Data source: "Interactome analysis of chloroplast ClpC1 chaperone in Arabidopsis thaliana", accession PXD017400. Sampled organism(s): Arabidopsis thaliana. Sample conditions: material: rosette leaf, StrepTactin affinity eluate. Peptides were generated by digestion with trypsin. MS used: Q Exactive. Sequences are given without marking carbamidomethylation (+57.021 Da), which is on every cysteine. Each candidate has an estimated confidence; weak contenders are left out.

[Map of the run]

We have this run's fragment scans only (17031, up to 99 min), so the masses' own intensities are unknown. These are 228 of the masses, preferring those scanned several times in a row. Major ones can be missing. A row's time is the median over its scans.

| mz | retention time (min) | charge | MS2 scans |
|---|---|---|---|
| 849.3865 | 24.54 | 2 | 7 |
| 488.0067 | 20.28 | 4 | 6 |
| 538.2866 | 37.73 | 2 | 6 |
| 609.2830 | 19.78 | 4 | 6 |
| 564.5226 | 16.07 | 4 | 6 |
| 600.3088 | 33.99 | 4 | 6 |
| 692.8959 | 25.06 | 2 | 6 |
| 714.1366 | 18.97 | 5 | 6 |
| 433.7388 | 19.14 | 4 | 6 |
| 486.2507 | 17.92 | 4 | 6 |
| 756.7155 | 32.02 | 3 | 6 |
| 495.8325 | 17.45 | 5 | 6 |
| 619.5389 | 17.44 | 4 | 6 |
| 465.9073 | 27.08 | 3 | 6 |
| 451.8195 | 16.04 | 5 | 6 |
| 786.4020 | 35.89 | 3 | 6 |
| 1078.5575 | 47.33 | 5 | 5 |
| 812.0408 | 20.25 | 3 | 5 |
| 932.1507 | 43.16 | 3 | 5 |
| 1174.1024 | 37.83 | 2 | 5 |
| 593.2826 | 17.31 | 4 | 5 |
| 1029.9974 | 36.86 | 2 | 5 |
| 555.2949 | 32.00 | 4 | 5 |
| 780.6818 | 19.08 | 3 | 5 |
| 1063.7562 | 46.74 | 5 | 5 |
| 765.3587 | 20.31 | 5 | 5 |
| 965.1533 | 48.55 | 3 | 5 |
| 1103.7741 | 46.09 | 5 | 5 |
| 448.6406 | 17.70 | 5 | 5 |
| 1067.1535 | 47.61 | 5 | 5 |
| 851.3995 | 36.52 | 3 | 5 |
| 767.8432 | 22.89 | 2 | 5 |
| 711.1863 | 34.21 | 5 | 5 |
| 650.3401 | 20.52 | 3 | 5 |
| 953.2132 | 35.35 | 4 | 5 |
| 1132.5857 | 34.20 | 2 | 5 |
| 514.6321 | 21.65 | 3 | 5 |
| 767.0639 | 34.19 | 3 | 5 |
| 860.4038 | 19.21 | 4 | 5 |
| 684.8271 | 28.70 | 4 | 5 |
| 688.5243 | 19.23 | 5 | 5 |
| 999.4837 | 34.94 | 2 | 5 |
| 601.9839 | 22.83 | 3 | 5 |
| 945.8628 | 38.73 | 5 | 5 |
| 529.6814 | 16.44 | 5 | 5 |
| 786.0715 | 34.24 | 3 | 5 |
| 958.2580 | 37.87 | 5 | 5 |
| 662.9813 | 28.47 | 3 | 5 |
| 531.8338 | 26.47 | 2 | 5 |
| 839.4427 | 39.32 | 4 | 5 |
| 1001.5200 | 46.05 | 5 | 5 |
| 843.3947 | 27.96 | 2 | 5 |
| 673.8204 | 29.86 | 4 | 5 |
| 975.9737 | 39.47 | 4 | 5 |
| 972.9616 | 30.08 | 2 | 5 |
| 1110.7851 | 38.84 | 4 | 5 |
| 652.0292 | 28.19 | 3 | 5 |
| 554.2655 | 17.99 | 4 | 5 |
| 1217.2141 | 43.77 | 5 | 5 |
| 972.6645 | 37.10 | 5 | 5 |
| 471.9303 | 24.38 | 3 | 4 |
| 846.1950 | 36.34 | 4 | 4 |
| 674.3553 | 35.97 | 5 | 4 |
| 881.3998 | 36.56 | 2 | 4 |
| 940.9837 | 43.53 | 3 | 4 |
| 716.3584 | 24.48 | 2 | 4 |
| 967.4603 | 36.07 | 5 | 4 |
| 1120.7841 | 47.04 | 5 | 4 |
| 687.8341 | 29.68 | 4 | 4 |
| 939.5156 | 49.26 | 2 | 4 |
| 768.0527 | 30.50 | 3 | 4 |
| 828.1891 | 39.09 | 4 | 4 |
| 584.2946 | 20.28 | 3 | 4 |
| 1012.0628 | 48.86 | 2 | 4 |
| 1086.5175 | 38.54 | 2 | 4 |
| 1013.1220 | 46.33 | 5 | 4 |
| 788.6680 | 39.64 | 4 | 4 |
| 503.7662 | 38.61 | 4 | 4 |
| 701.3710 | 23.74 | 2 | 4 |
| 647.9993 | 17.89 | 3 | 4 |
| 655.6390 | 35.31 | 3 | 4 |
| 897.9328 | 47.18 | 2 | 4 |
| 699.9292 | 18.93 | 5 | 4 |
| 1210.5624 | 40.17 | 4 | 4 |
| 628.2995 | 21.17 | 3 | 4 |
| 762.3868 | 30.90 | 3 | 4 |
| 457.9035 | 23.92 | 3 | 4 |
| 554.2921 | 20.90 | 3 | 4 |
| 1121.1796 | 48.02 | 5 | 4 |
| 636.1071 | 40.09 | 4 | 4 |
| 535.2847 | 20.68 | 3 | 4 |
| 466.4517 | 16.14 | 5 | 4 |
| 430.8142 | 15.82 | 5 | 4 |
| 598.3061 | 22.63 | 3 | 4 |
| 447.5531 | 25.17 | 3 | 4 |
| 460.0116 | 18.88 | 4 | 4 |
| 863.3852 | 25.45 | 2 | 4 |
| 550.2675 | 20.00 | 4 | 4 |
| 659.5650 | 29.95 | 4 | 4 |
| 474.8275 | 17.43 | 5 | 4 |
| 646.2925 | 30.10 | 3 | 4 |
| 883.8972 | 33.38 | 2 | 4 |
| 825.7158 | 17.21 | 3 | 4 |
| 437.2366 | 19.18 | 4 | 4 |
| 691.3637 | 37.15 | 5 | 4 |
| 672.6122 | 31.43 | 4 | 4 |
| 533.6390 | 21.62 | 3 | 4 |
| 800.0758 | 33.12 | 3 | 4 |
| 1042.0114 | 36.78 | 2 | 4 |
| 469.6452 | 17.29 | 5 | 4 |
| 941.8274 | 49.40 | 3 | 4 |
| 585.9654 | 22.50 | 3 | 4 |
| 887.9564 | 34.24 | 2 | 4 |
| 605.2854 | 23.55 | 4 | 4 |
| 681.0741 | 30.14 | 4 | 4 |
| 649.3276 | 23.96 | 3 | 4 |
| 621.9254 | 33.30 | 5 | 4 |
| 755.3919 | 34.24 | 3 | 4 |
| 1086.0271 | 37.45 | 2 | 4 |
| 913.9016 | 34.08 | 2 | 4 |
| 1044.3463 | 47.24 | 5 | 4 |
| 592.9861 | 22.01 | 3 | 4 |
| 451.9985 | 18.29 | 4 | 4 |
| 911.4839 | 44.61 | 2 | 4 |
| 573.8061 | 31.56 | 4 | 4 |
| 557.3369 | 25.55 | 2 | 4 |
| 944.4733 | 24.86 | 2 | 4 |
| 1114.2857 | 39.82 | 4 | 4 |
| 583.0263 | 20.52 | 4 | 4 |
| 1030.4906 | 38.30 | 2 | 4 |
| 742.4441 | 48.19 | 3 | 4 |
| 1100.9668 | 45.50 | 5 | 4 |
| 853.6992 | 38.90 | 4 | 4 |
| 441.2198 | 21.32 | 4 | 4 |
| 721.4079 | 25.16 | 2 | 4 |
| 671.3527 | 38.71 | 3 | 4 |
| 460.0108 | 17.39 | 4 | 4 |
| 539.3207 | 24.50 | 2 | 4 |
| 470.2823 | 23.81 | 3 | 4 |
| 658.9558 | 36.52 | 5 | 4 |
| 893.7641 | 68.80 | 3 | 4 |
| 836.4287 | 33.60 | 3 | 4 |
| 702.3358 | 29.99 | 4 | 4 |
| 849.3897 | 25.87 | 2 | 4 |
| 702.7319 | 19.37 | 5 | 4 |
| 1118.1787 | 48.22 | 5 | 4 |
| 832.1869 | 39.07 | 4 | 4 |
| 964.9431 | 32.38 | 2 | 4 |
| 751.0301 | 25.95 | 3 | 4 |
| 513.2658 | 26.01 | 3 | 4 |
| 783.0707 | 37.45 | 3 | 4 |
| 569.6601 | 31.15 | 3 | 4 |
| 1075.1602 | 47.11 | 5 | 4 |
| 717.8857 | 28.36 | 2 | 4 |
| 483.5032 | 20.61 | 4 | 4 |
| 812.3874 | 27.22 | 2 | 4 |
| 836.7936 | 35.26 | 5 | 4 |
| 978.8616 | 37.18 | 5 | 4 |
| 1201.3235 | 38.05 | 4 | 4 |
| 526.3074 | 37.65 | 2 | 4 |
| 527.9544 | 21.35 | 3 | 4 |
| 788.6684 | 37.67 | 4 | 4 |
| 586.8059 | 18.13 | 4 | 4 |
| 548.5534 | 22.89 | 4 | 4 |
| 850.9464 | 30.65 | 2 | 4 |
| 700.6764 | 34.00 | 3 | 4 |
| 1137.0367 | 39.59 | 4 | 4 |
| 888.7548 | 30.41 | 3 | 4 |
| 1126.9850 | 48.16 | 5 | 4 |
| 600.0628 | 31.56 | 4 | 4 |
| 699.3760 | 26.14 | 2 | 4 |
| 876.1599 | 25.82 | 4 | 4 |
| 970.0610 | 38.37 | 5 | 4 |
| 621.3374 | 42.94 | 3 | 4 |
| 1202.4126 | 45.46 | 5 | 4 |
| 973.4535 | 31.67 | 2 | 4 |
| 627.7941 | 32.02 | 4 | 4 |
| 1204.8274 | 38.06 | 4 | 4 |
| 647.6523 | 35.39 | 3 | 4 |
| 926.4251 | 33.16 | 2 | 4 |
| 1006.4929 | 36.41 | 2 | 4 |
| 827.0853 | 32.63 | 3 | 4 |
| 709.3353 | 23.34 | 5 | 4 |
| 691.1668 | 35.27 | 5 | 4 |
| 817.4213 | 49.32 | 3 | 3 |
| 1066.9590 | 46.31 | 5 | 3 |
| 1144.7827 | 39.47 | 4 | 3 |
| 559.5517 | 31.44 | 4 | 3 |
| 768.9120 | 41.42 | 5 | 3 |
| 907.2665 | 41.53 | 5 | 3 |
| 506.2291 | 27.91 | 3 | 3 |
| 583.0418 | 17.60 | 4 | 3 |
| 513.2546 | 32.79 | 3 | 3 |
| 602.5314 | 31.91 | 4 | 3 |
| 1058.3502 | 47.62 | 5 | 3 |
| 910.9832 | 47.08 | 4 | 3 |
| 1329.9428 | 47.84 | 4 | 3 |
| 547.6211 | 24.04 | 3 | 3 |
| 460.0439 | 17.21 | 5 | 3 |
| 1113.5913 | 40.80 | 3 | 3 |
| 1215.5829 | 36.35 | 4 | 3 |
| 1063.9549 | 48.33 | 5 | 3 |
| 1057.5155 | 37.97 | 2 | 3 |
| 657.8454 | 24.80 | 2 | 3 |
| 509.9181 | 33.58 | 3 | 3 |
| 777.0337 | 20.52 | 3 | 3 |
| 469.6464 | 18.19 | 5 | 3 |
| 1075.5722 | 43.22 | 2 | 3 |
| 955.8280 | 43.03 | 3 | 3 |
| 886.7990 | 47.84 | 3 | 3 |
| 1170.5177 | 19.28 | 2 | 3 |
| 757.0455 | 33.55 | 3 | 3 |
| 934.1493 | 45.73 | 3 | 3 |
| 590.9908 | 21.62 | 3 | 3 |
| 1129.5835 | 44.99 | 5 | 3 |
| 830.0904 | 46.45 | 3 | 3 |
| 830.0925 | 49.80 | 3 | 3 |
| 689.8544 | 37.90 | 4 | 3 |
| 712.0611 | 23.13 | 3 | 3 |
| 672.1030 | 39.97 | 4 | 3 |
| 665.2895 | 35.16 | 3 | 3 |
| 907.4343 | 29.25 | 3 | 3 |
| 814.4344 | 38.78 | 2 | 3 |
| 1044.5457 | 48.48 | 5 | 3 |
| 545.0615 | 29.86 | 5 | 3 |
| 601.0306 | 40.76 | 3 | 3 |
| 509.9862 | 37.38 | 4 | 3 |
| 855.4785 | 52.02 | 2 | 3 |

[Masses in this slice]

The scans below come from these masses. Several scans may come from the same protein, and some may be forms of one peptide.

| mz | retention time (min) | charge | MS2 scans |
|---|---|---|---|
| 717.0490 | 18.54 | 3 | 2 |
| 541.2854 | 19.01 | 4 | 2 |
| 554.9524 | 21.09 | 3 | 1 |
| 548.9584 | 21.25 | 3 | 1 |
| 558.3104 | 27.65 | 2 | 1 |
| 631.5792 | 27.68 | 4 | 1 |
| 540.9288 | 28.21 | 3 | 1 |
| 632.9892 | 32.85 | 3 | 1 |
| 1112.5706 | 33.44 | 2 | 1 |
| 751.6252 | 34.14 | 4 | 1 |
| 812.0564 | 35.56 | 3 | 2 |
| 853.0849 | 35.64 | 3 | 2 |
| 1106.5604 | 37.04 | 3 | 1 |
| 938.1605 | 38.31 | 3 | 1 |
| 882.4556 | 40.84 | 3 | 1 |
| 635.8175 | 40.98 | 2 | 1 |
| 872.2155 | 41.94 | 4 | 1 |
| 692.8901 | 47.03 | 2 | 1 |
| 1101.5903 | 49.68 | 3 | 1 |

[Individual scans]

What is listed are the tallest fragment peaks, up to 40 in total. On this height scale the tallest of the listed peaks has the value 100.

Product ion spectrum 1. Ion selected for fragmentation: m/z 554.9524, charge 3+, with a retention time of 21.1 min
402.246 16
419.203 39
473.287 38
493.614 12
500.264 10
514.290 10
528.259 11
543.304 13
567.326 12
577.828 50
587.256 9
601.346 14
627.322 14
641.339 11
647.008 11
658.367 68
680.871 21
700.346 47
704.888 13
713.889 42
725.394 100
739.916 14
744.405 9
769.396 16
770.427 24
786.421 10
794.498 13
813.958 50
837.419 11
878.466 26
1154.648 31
Peak identities: y3 402.246, y4 473.287, y5 601.346, y6 658.367, y7 786.421, b4 528.259, b5 627.322, y6-NH3 641.339, y7-NH3 769.396, a4 500.264
Best hit: DKFHVSYQGQALNR
Confidence: 99%
Other candidates: none close
From: ACT domain-containing protein ACR12 (ACR12, Q9LZ23)

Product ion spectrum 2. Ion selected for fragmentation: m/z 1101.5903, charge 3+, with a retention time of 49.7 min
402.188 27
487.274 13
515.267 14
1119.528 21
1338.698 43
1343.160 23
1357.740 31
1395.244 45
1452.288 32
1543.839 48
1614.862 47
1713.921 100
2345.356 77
Peak identities: y12 1357.740, y14 1543.839, y15 1614.862, y16 1713.921, b3 402.188, b4 515.267, a4 487.274
Best hit: LCQLIDEYTQILVVAADNVGSTQLQNIRK
Confidence: 30%
Other candidates: ICQLIDEYTQILVVAADNVGSTQLQNIRK (confidence 30%); other (confidence 40%)
Leucine and isoleucine cannot be told apart here.
From: Large ribosomal subunit protein uL10y (RPP0B, Q42112) (or a close relative), if the peptide is right

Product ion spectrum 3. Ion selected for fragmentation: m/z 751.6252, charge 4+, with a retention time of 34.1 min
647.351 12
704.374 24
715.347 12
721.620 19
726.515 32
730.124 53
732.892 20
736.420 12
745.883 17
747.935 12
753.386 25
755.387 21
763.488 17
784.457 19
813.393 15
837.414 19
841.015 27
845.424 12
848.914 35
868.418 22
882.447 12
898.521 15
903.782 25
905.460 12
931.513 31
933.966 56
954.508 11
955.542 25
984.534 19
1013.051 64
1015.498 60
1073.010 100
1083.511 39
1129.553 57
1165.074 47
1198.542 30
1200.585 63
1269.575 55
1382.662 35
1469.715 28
Peak identities: y6 753.386, y7 868.418, y9 1083.511, y10 1198.542, y11 1269.575, y12 1382.662, y14++ 813.393, y15++ 848.914, y16++ 905.460, y17++ 933.966, y18++ 1015.498, y19++ 1073.010, y20++ 1129.553, y21++ 1165.074, y22++ 1200.585
Best hit: YLQAQAAIDYGIADKIADSQDSSFEKR
Confidence: 99%
Other candidates: none close
From: ATP-dependent Clp protease proteolytic subunit-related protein 1, chloroplastic (CLPR1, Q9XJ35)

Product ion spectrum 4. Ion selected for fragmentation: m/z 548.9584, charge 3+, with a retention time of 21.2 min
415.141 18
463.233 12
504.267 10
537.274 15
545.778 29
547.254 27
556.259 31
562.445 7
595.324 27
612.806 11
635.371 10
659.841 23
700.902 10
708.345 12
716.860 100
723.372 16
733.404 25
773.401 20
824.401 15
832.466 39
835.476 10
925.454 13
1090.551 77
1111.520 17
Peak identities: y6 733.404, y7 832.466, y9 1090.551, y9++ 545.778, y10++ 595.324, y11++ 659.841, y12++ 716.860, y13++ 773.401, y9-NH3++ 537.274, y12-NH3++ 708.345
Best hit: VINEVEEVTKNNTR
Confidence: 99%
Other candidates: none close
From: Dehydrodolichyl diphosphate synthase 2 (At5g58770, Q56Y11)

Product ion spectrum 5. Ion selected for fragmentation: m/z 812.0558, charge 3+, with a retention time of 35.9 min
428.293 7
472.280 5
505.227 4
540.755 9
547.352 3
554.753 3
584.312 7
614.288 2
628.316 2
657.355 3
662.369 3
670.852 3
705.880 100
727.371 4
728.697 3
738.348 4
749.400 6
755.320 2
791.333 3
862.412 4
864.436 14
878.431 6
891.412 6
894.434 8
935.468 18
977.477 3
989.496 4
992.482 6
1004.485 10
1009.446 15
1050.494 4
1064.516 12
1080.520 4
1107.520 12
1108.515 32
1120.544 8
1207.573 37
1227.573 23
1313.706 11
Peak identities: y5 547.352, y6 662.369, y7 749.400, y8 864.436, y9 935.468, y10 1064.516, y11 1227.573, y11++ 614.288, y17++ 977.477, b8 1009.446, b8++ 505.227, b9 1108.515, b9++ 554.753, b10 1207.573, a9 1080.520
Best hit: AFFDEERNVVYEADSDSVLTK
Confidence: 99%
Other candidates: none close
From: SufE-like protein 1, chloroplastic/mitochondrial (SUFE1, Q84W65)

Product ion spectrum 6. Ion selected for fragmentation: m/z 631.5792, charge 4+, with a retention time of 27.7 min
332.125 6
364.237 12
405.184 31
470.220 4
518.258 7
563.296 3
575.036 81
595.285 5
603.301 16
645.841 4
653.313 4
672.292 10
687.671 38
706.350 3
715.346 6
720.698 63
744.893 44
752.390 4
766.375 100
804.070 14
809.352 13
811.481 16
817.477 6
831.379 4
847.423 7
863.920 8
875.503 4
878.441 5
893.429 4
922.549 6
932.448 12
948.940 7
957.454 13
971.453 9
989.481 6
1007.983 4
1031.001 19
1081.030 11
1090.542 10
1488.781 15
Peak identities: y8 1090.542, y10++ 645.841, y12 1488.781, y12++ 744.893, y17++ 1031.001, y17+++ 687.671, y18+++ 720.698, y19+++ 766.375, y19++++ 575.036, y20+++ 804.070, b3 364.237, b9++ 518.258
Best hit: IIHVGERDDPTTVIEREEWTK
Confidence: 90%
Other candidates: none close
From: PLASTID TRANSCRIPTIONALLY ACTIVE protein 6, chloroplastic (PTAC6, Q9XI19)

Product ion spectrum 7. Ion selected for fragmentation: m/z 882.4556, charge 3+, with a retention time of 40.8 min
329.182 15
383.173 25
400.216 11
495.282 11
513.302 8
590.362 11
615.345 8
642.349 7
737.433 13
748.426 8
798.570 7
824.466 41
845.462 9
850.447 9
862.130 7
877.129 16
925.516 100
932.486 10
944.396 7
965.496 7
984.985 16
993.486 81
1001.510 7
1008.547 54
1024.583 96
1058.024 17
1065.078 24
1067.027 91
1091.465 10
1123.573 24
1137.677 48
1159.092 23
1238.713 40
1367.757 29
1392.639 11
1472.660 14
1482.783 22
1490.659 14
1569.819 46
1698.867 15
Peak identities: y5 590.362, y6 737.433, y7 824.466, y8 925.516, y9 1024.583, y10 1137.677, y11 1238.713, y12 1367.757, y13 1482.783, y14 1569.819, y15 1698.867, y18++ 993.486, y19++ 1067.027, y20++ 1123.573, y21++ 1159.092, b3 329.182, b4 400.216, b5 513.302, y18-NH3++ 984.985, y19-H2O++ 1058.024, b14-H2O 1490.659
Best hit: QSLALFGTEESDETIVTSFSSLKR
Confidence: 99%
Other candidates: none close
From: F21O3.2 protein (F21O3.2, Q9S7A6)

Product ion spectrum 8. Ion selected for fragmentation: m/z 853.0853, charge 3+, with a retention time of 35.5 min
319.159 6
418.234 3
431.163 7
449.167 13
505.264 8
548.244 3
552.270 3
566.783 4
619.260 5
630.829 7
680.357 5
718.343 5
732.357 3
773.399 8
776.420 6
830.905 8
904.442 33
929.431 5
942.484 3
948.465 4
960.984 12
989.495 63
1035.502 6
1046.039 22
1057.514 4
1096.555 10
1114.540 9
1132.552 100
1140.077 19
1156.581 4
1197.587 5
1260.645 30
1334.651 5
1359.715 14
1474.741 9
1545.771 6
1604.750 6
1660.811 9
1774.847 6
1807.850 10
Peak identities: y3 319.159, y4 418.234, y5 505.264, y8 776.420, y10 948.465, y11 1035.502, y12 1132.552, y12++ 566.783, y13 1260.645, y13++ 630.829, y14 1359.715, y14++ 680.357, y15 1474.741, y16 1545.771, y16++ 773.399, y17 1660.811, y17++ 830.905, y18 1807.850, y18++ 904.442, y19++ 960.984, y20++ 989.495, y21++ 1046.039, y22++ 1096.555, y23++ 1140.077, y24++ 1197.587, y12-H2O 1114.540, b4-H2O 449.167, b7-H2O 732.357
Best hit: YDSTLGIFDADVKPSGDSALSVDGK
Confidence: 99%
Other candidates: none close
From: Glyceraldehyde-3-phosphate dehydrogenase GAPA2, chloroplastic (GAPA2, Q9LPW0)

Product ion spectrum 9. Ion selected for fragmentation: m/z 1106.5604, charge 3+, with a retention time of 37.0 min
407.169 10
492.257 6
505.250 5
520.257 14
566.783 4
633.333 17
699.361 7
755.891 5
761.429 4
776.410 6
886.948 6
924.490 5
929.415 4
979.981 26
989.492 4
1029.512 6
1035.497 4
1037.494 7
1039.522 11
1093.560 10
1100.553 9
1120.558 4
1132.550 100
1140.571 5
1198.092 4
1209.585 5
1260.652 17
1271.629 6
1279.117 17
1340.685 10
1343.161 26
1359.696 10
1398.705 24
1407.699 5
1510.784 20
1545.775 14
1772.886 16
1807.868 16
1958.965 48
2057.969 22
Relative to scan 8, this peptide measures about 760.43 Da heavier. Shared peaks include that scan's y11, y12, y12++, y13, y14, y16, y18 and y20++.
Peak identities: y8 776.410, y11 1035.497, y12 1132.550, y12++ 566.783, y13 1260.652, y14 1359.696, y16 1545.775, y18 1807.868, y20++ 989.492, y25++ 1279.117, y26++ 1343.161, b4 407.169, b5 520.257, b6 633.333, b7 761.429, b8 924.490, b9 1039.522, b12 1340.685, b13++ 699.361, b14 1510.784, b14++ 755.891, b16 1772.886, b16++ 886.948, b18 1958.965, b18++ 979.981, b19++ 1029.512, b20++ 1093.560, b24++ 1271.629, b11-H2O 1209.585, b27-NH3++ 1398.705, a5 492.257, p-H2O+++ 1100.553
Best hit: [-17.0265]-QASHLLKYDSTLGIFDADVKPSGDSALSVDGK
Confidence: 90%
Other candidates: none close
From: Glyceraldehyde-3-phosphate dehydrogenase GAPA2, chloroplastic (GAPA2, Q9LPW0)

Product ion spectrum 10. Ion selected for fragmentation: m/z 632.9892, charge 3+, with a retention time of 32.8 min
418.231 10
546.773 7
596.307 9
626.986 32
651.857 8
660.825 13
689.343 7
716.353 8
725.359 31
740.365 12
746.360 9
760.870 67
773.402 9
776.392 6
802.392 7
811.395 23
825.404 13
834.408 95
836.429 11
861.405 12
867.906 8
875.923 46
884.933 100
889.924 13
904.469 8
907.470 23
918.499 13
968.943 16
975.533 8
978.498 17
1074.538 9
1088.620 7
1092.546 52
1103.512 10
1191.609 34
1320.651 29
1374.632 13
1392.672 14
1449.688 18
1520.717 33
Peak identities: y4 418.231, y7 836.429, y8 907.470, y9 978.498, y10 1092.546, y10++ 546.773, y11 1191.609, y11++ 596.307, y12 1320.651, y12++ 660.825, y13 1449.688, y13++ 725.359, y14 1520.717, y14++ 760.870, y15++ 834.408, y16++ 884.933, b13++ 740.365, b15++ 811.395, b16++ 875.923, y10-H2O 1074.538, y13-H2O++ 716.353, y15-H2O++ 825.404, b15-H2O++ 802.392, p-H2O+++ 626.986
Best hit: KTFAEEVNAAFRDAAEK
Confidence: 99%
Other candidates: none close
From: Glyceraldehyde-3-phosphate dehydrogenase GAPA2, chloroplastic (GAPA2, Q9LPW0)

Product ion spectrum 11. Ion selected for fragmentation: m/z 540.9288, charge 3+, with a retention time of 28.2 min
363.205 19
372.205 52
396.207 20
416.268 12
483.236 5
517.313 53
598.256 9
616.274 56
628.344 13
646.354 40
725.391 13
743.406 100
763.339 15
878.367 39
Peak identities: y3 416.268, y4 517.313, y5 646.354, y6 743.406, y6++ 372.205, b5 616.274, b6 763.339, b7 878.367, y5-H2O 628.344, y6-H2O 725.391, y6-H2O++ 363.205, b3-H2O 396.207, b4-H2O 483.236, b5-H2O 598.256
Best hit: HYISDFDPETLQR
Confidence: 99%
Other candidates: none close
From: F21O3.2 protein (F21O3.2, Q9S7A6)

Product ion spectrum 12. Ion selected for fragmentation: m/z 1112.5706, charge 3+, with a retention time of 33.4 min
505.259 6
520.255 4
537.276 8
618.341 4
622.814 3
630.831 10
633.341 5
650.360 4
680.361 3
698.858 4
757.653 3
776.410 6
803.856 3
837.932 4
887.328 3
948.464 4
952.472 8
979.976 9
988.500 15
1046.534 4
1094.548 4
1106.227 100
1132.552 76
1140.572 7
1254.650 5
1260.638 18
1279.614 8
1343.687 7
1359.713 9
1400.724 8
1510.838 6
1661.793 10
Peak identities: y5 505.259, y6 618.341, y8 776.410, y10 948.464, y12 1132.552, y13 1260.638, y13++ 630.831, y14 1359.713, y14++ 680.361, b5 537.276, b6 650.360, b11++ 622.814, b15++ 837.932, b18++ 988.500, y19-NH3++ 952.472, b5-NH3 520.255, b6-NH3 633.341, b13-H2O++ 698.858, b18-NH3++ 979.976, p-H2O+++ 1106.227
Best hit: QASHLLKYDSTLGIFDADVKPSGDSALSVDGK with an M+1 precursor
Confidence: 90%
Other candidates: none close
From: Glyceraldehyde-3-phosphate dehydrogenase GAPA2, chloroplastic (GAPA2, Q9LPW0)

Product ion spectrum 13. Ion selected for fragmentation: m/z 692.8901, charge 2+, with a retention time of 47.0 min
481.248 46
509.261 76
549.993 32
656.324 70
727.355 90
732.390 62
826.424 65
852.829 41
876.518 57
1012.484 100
Peak identities: y8 876.518, b5 656.324, b6 727.355, b7 826.424, b9 1012.484
Best hit: [-17.0265]-QLFHFAVADLLK
Confidence: 90%
Other candidates: none close
From: hypothetical protein (AT9943_LOCUS21645, A0A7G2FJ41)

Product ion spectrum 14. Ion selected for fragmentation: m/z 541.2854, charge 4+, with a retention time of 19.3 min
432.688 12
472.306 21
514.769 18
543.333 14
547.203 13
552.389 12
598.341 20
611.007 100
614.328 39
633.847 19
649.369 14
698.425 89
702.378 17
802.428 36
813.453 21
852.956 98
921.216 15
Peak identities: y6 698.425, y7 813.453, y11++ 633.847, y12++ 702.378, y14++ 802.428, y15++ 852.956
Best hit: ADATVTTVHSHTKDPEAIIR
Confidence: 90%
Other candidates: none close
From: Bifunctional protein FolD 2 (FOLD2, Q9LHH7)

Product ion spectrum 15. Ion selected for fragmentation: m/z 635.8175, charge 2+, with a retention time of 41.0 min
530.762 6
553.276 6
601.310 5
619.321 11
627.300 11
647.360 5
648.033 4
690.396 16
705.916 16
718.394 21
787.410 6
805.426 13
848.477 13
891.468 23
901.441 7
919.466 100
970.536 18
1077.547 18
Peak identities: b5 619.321, b6 718.394, b7 805.426, b8 919.466, b9++ 553.276, b5-H2O 601.310, b7-H2O 787.410, a6 690.396, a8 891.468, p-NH3++ 627.300
Best hit: LRDFSVSNWF
Confidence: 99%
Other candidates: none close
From: PLASTID TRANSCRIPTIONALLY ACTIVE protein 6, chloroplastic (PTAC6, Q9XI19)

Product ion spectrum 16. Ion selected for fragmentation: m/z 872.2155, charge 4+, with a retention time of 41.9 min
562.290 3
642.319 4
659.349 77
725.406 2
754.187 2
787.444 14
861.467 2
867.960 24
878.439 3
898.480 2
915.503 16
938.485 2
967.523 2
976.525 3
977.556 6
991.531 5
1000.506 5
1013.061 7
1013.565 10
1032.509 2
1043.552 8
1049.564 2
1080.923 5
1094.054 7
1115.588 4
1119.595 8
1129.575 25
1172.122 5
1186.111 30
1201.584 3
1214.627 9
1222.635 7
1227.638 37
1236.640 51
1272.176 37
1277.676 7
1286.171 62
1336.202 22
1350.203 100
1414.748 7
Peak identities: y5 562.290, y6 659.349, y7 787.444, y8 915.503, y18++ 977.556, y19++ 1013.061, y30+++ 1080.923, b20++ 1094.054, b21++ 1129.575, b22++ 1186.111, b23++ 1236.640, b24++ 1286.171, b25++ 1350.203, y6-NH3 642.319, y8-NH3 898.480, b23-H2O++ 1227.638, p-NH3++++ 867.960, y19++ 13C 1013.565
Best hit: MNIDDGRVVSNFIAQALRGEALTVQKPGTQTR
Confidence: 90%
Other candidates: none close
From: UDP-glucuronic acid decarboxylase 3 (UXS3, Q9FIE8) (or a close relative)

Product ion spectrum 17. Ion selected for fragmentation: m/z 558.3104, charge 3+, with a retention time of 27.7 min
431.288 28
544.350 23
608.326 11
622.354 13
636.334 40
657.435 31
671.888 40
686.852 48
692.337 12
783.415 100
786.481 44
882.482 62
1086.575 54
Peak identities: y5 544.350, y6 657.435, y7 786.481, y11++ 622.354, y12++ 671.888
Best hit: DSKVEEAKELIGQVK
Confidence: 90%
Other candidates: none close
From: Small ribosomal subunit protein mS86 (rPPR1) (PPR336, Q8LE47)

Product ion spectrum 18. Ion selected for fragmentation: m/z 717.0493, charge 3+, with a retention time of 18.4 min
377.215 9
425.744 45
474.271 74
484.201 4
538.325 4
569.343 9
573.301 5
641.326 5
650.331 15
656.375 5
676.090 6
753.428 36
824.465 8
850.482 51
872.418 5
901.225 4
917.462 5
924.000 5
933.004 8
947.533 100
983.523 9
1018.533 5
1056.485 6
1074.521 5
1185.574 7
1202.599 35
Peak identities: y5 569.343, y6 656.375, y7 753.428, y7++ 377.215, y8 850.482, y8++ 425.744, y9 947.533, y9++ 474.271, y15++ 824.465, b8 872.418, b10 1074.521, b11 1202.599, b12++ 650.331, b5-H2O 484.201, b11-NH3 1185.574, b12-H2O++ 641.326
Best hit: [+42.0106]-AATSEKQNTTKPPPSPSPLR
Confidence: 90%
Other candidates: none close
From: UDP-glucuronic acid decarboxylase 3 (UXS3, Q9FIE8)

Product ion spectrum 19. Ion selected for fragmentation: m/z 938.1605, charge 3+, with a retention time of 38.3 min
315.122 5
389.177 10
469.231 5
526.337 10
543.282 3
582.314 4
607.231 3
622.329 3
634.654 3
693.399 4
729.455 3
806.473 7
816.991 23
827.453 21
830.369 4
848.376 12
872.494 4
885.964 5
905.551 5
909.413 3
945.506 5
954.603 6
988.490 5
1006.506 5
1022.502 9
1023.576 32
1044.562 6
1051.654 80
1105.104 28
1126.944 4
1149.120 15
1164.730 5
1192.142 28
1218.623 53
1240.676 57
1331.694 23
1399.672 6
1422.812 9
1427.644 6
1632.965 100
Peak identities: y6 729.455, y8 954.603, y9 1051.654, y9++ 526.337, y10 1164.730, y12 1422.812, y14 1632.965, y14++ 816.991, y18++ 1023.576, y19++ 1105.104, y21++ 1192.142, y22++ 1240.676, y15-NH3++ 872.494, b23-H2O++ 1218.623, internal PIEE 469.231, internal PIEEL 582.314, internal PPKLQE 693.399
Best hit: ASSSPSSYGDLQPIEELPPKLQEIVK
Confidence: 90%
Other candidates: none close
From: SufE-like protein 1, chloroplastic/mitochondrial (SUFE1, Q84W65)

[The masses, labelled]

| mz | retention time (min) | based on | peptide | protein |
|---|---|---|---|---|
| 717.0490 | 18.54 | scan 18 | [+42.0106]-AATSEKQNTTKPPPSPSPLR | UXS3 |
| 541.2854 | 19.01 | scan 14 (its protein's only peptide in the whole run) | ADATVTTVHSHTKDPEAIIR | FOLD2 (rests on one peptide) |
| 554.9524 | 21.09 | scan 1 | DKFHVSYQGQALNR | ACR12 |
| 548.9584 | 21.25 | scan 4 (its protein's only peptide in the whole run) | VINEVEEVTKNNTR | At5g58770 (rests on one peptide) |
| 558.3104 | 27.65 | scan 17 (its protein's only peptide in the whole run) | DSKVEEAKELIGQVK | PPR336 (rests on one peptide) |
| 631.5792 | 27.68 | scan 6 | IIHVGERDDPTTVIEREEWTK | PTAC6 |
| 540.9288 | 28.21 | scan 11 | HYISDFDPETLQR | F21O3.2 |
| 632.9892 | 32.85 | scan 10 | KTFAEEVNAAFRDAAEK | GAPA2 |
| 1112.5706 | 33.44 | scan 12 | QASHLLKYDSTLGIFDADVKPSGDSALSVDGK with an M+1 precursor | GAPA2 |
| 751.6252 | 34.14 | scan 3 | YLQAQAAIDYGIADKIADSQDSSFEKR | CLPR1 |
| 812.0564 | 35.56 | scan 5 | AFFDEERNVVYEADSDSVLTK | SUFE1 |
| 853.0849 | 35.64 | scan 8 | YDSTLGIFDADVKPSGDSALSVDGK | GAPA2 |
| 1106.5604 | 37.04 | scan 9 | [-17.0265]-QASHLLKYDSTLGIFDADVKPSGDSALSVDGK | GAPA2 |
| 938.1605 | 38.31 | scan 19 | ASSSPSSYGDLQPIEELPPKLQEIVK | SUFE1 |
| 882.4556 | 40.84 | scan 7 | QSLALFGTEESDETIVTSFSSLKR | F21O3.2 |
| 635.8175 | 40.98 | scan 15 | LRDFSVSNWF | PTAC6 |
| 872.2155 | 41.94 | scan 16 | MNIDDGRVVSNFIAQALRGEALTVQKPGTQTR | UXS3 (or a close relative) |
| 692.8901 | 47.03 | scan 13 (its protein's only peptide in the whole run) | [-17.0265]-QLFHFAVADLLK | hypothetical protein (A0A7G2FJ41) (rests on one peptide) |
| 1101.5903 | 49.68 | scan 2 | LCQLIDEYTQILVVAADNVGSTQLQNIRK (only a guess) | RPP0B (or a close relative), if the peptide is right |

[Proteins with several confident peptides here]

- Scans 5 and 19: 2 peptides of SufE-like protein 1, chloroplastic/mitochondrial (SUFE1, Q84W65). These scans cover residues 67-92 and 139-159 of its 371 residues.
- Scans 6 and 15: 2 peptides of PLASTID TRANSCRIPTIONALLY ACTIVE protein 6, chloroplastic (PTAC6, Q9XI19). These scans cover residues 287-307 and 319-328 of its 328 residues.
- Scans 7 and 11: 2 peptides of F21O3.2 protein (F21O3.2, Q9S7A6). These scans cover residues 277-289 and 305-328 of its 368 residues.
- Scans 8, 9, 10 and 12: 3 peptides of Glyceraldehyde-3-phosphate dehydrogenase GAPA2, chloroplastic (GAPA2, Q9LPW0). These scans cover residues 104-135 and 315-331 of its 399 residues.
- Scans 16 and 18: 2 peptides of UDP-glucuronic acid decarboxylase 3 (UXS3, Q9FIE8). These scans cover residues 2-21 and 208-239 of its 342 residues. 1 of the peptides could also come from a close relative.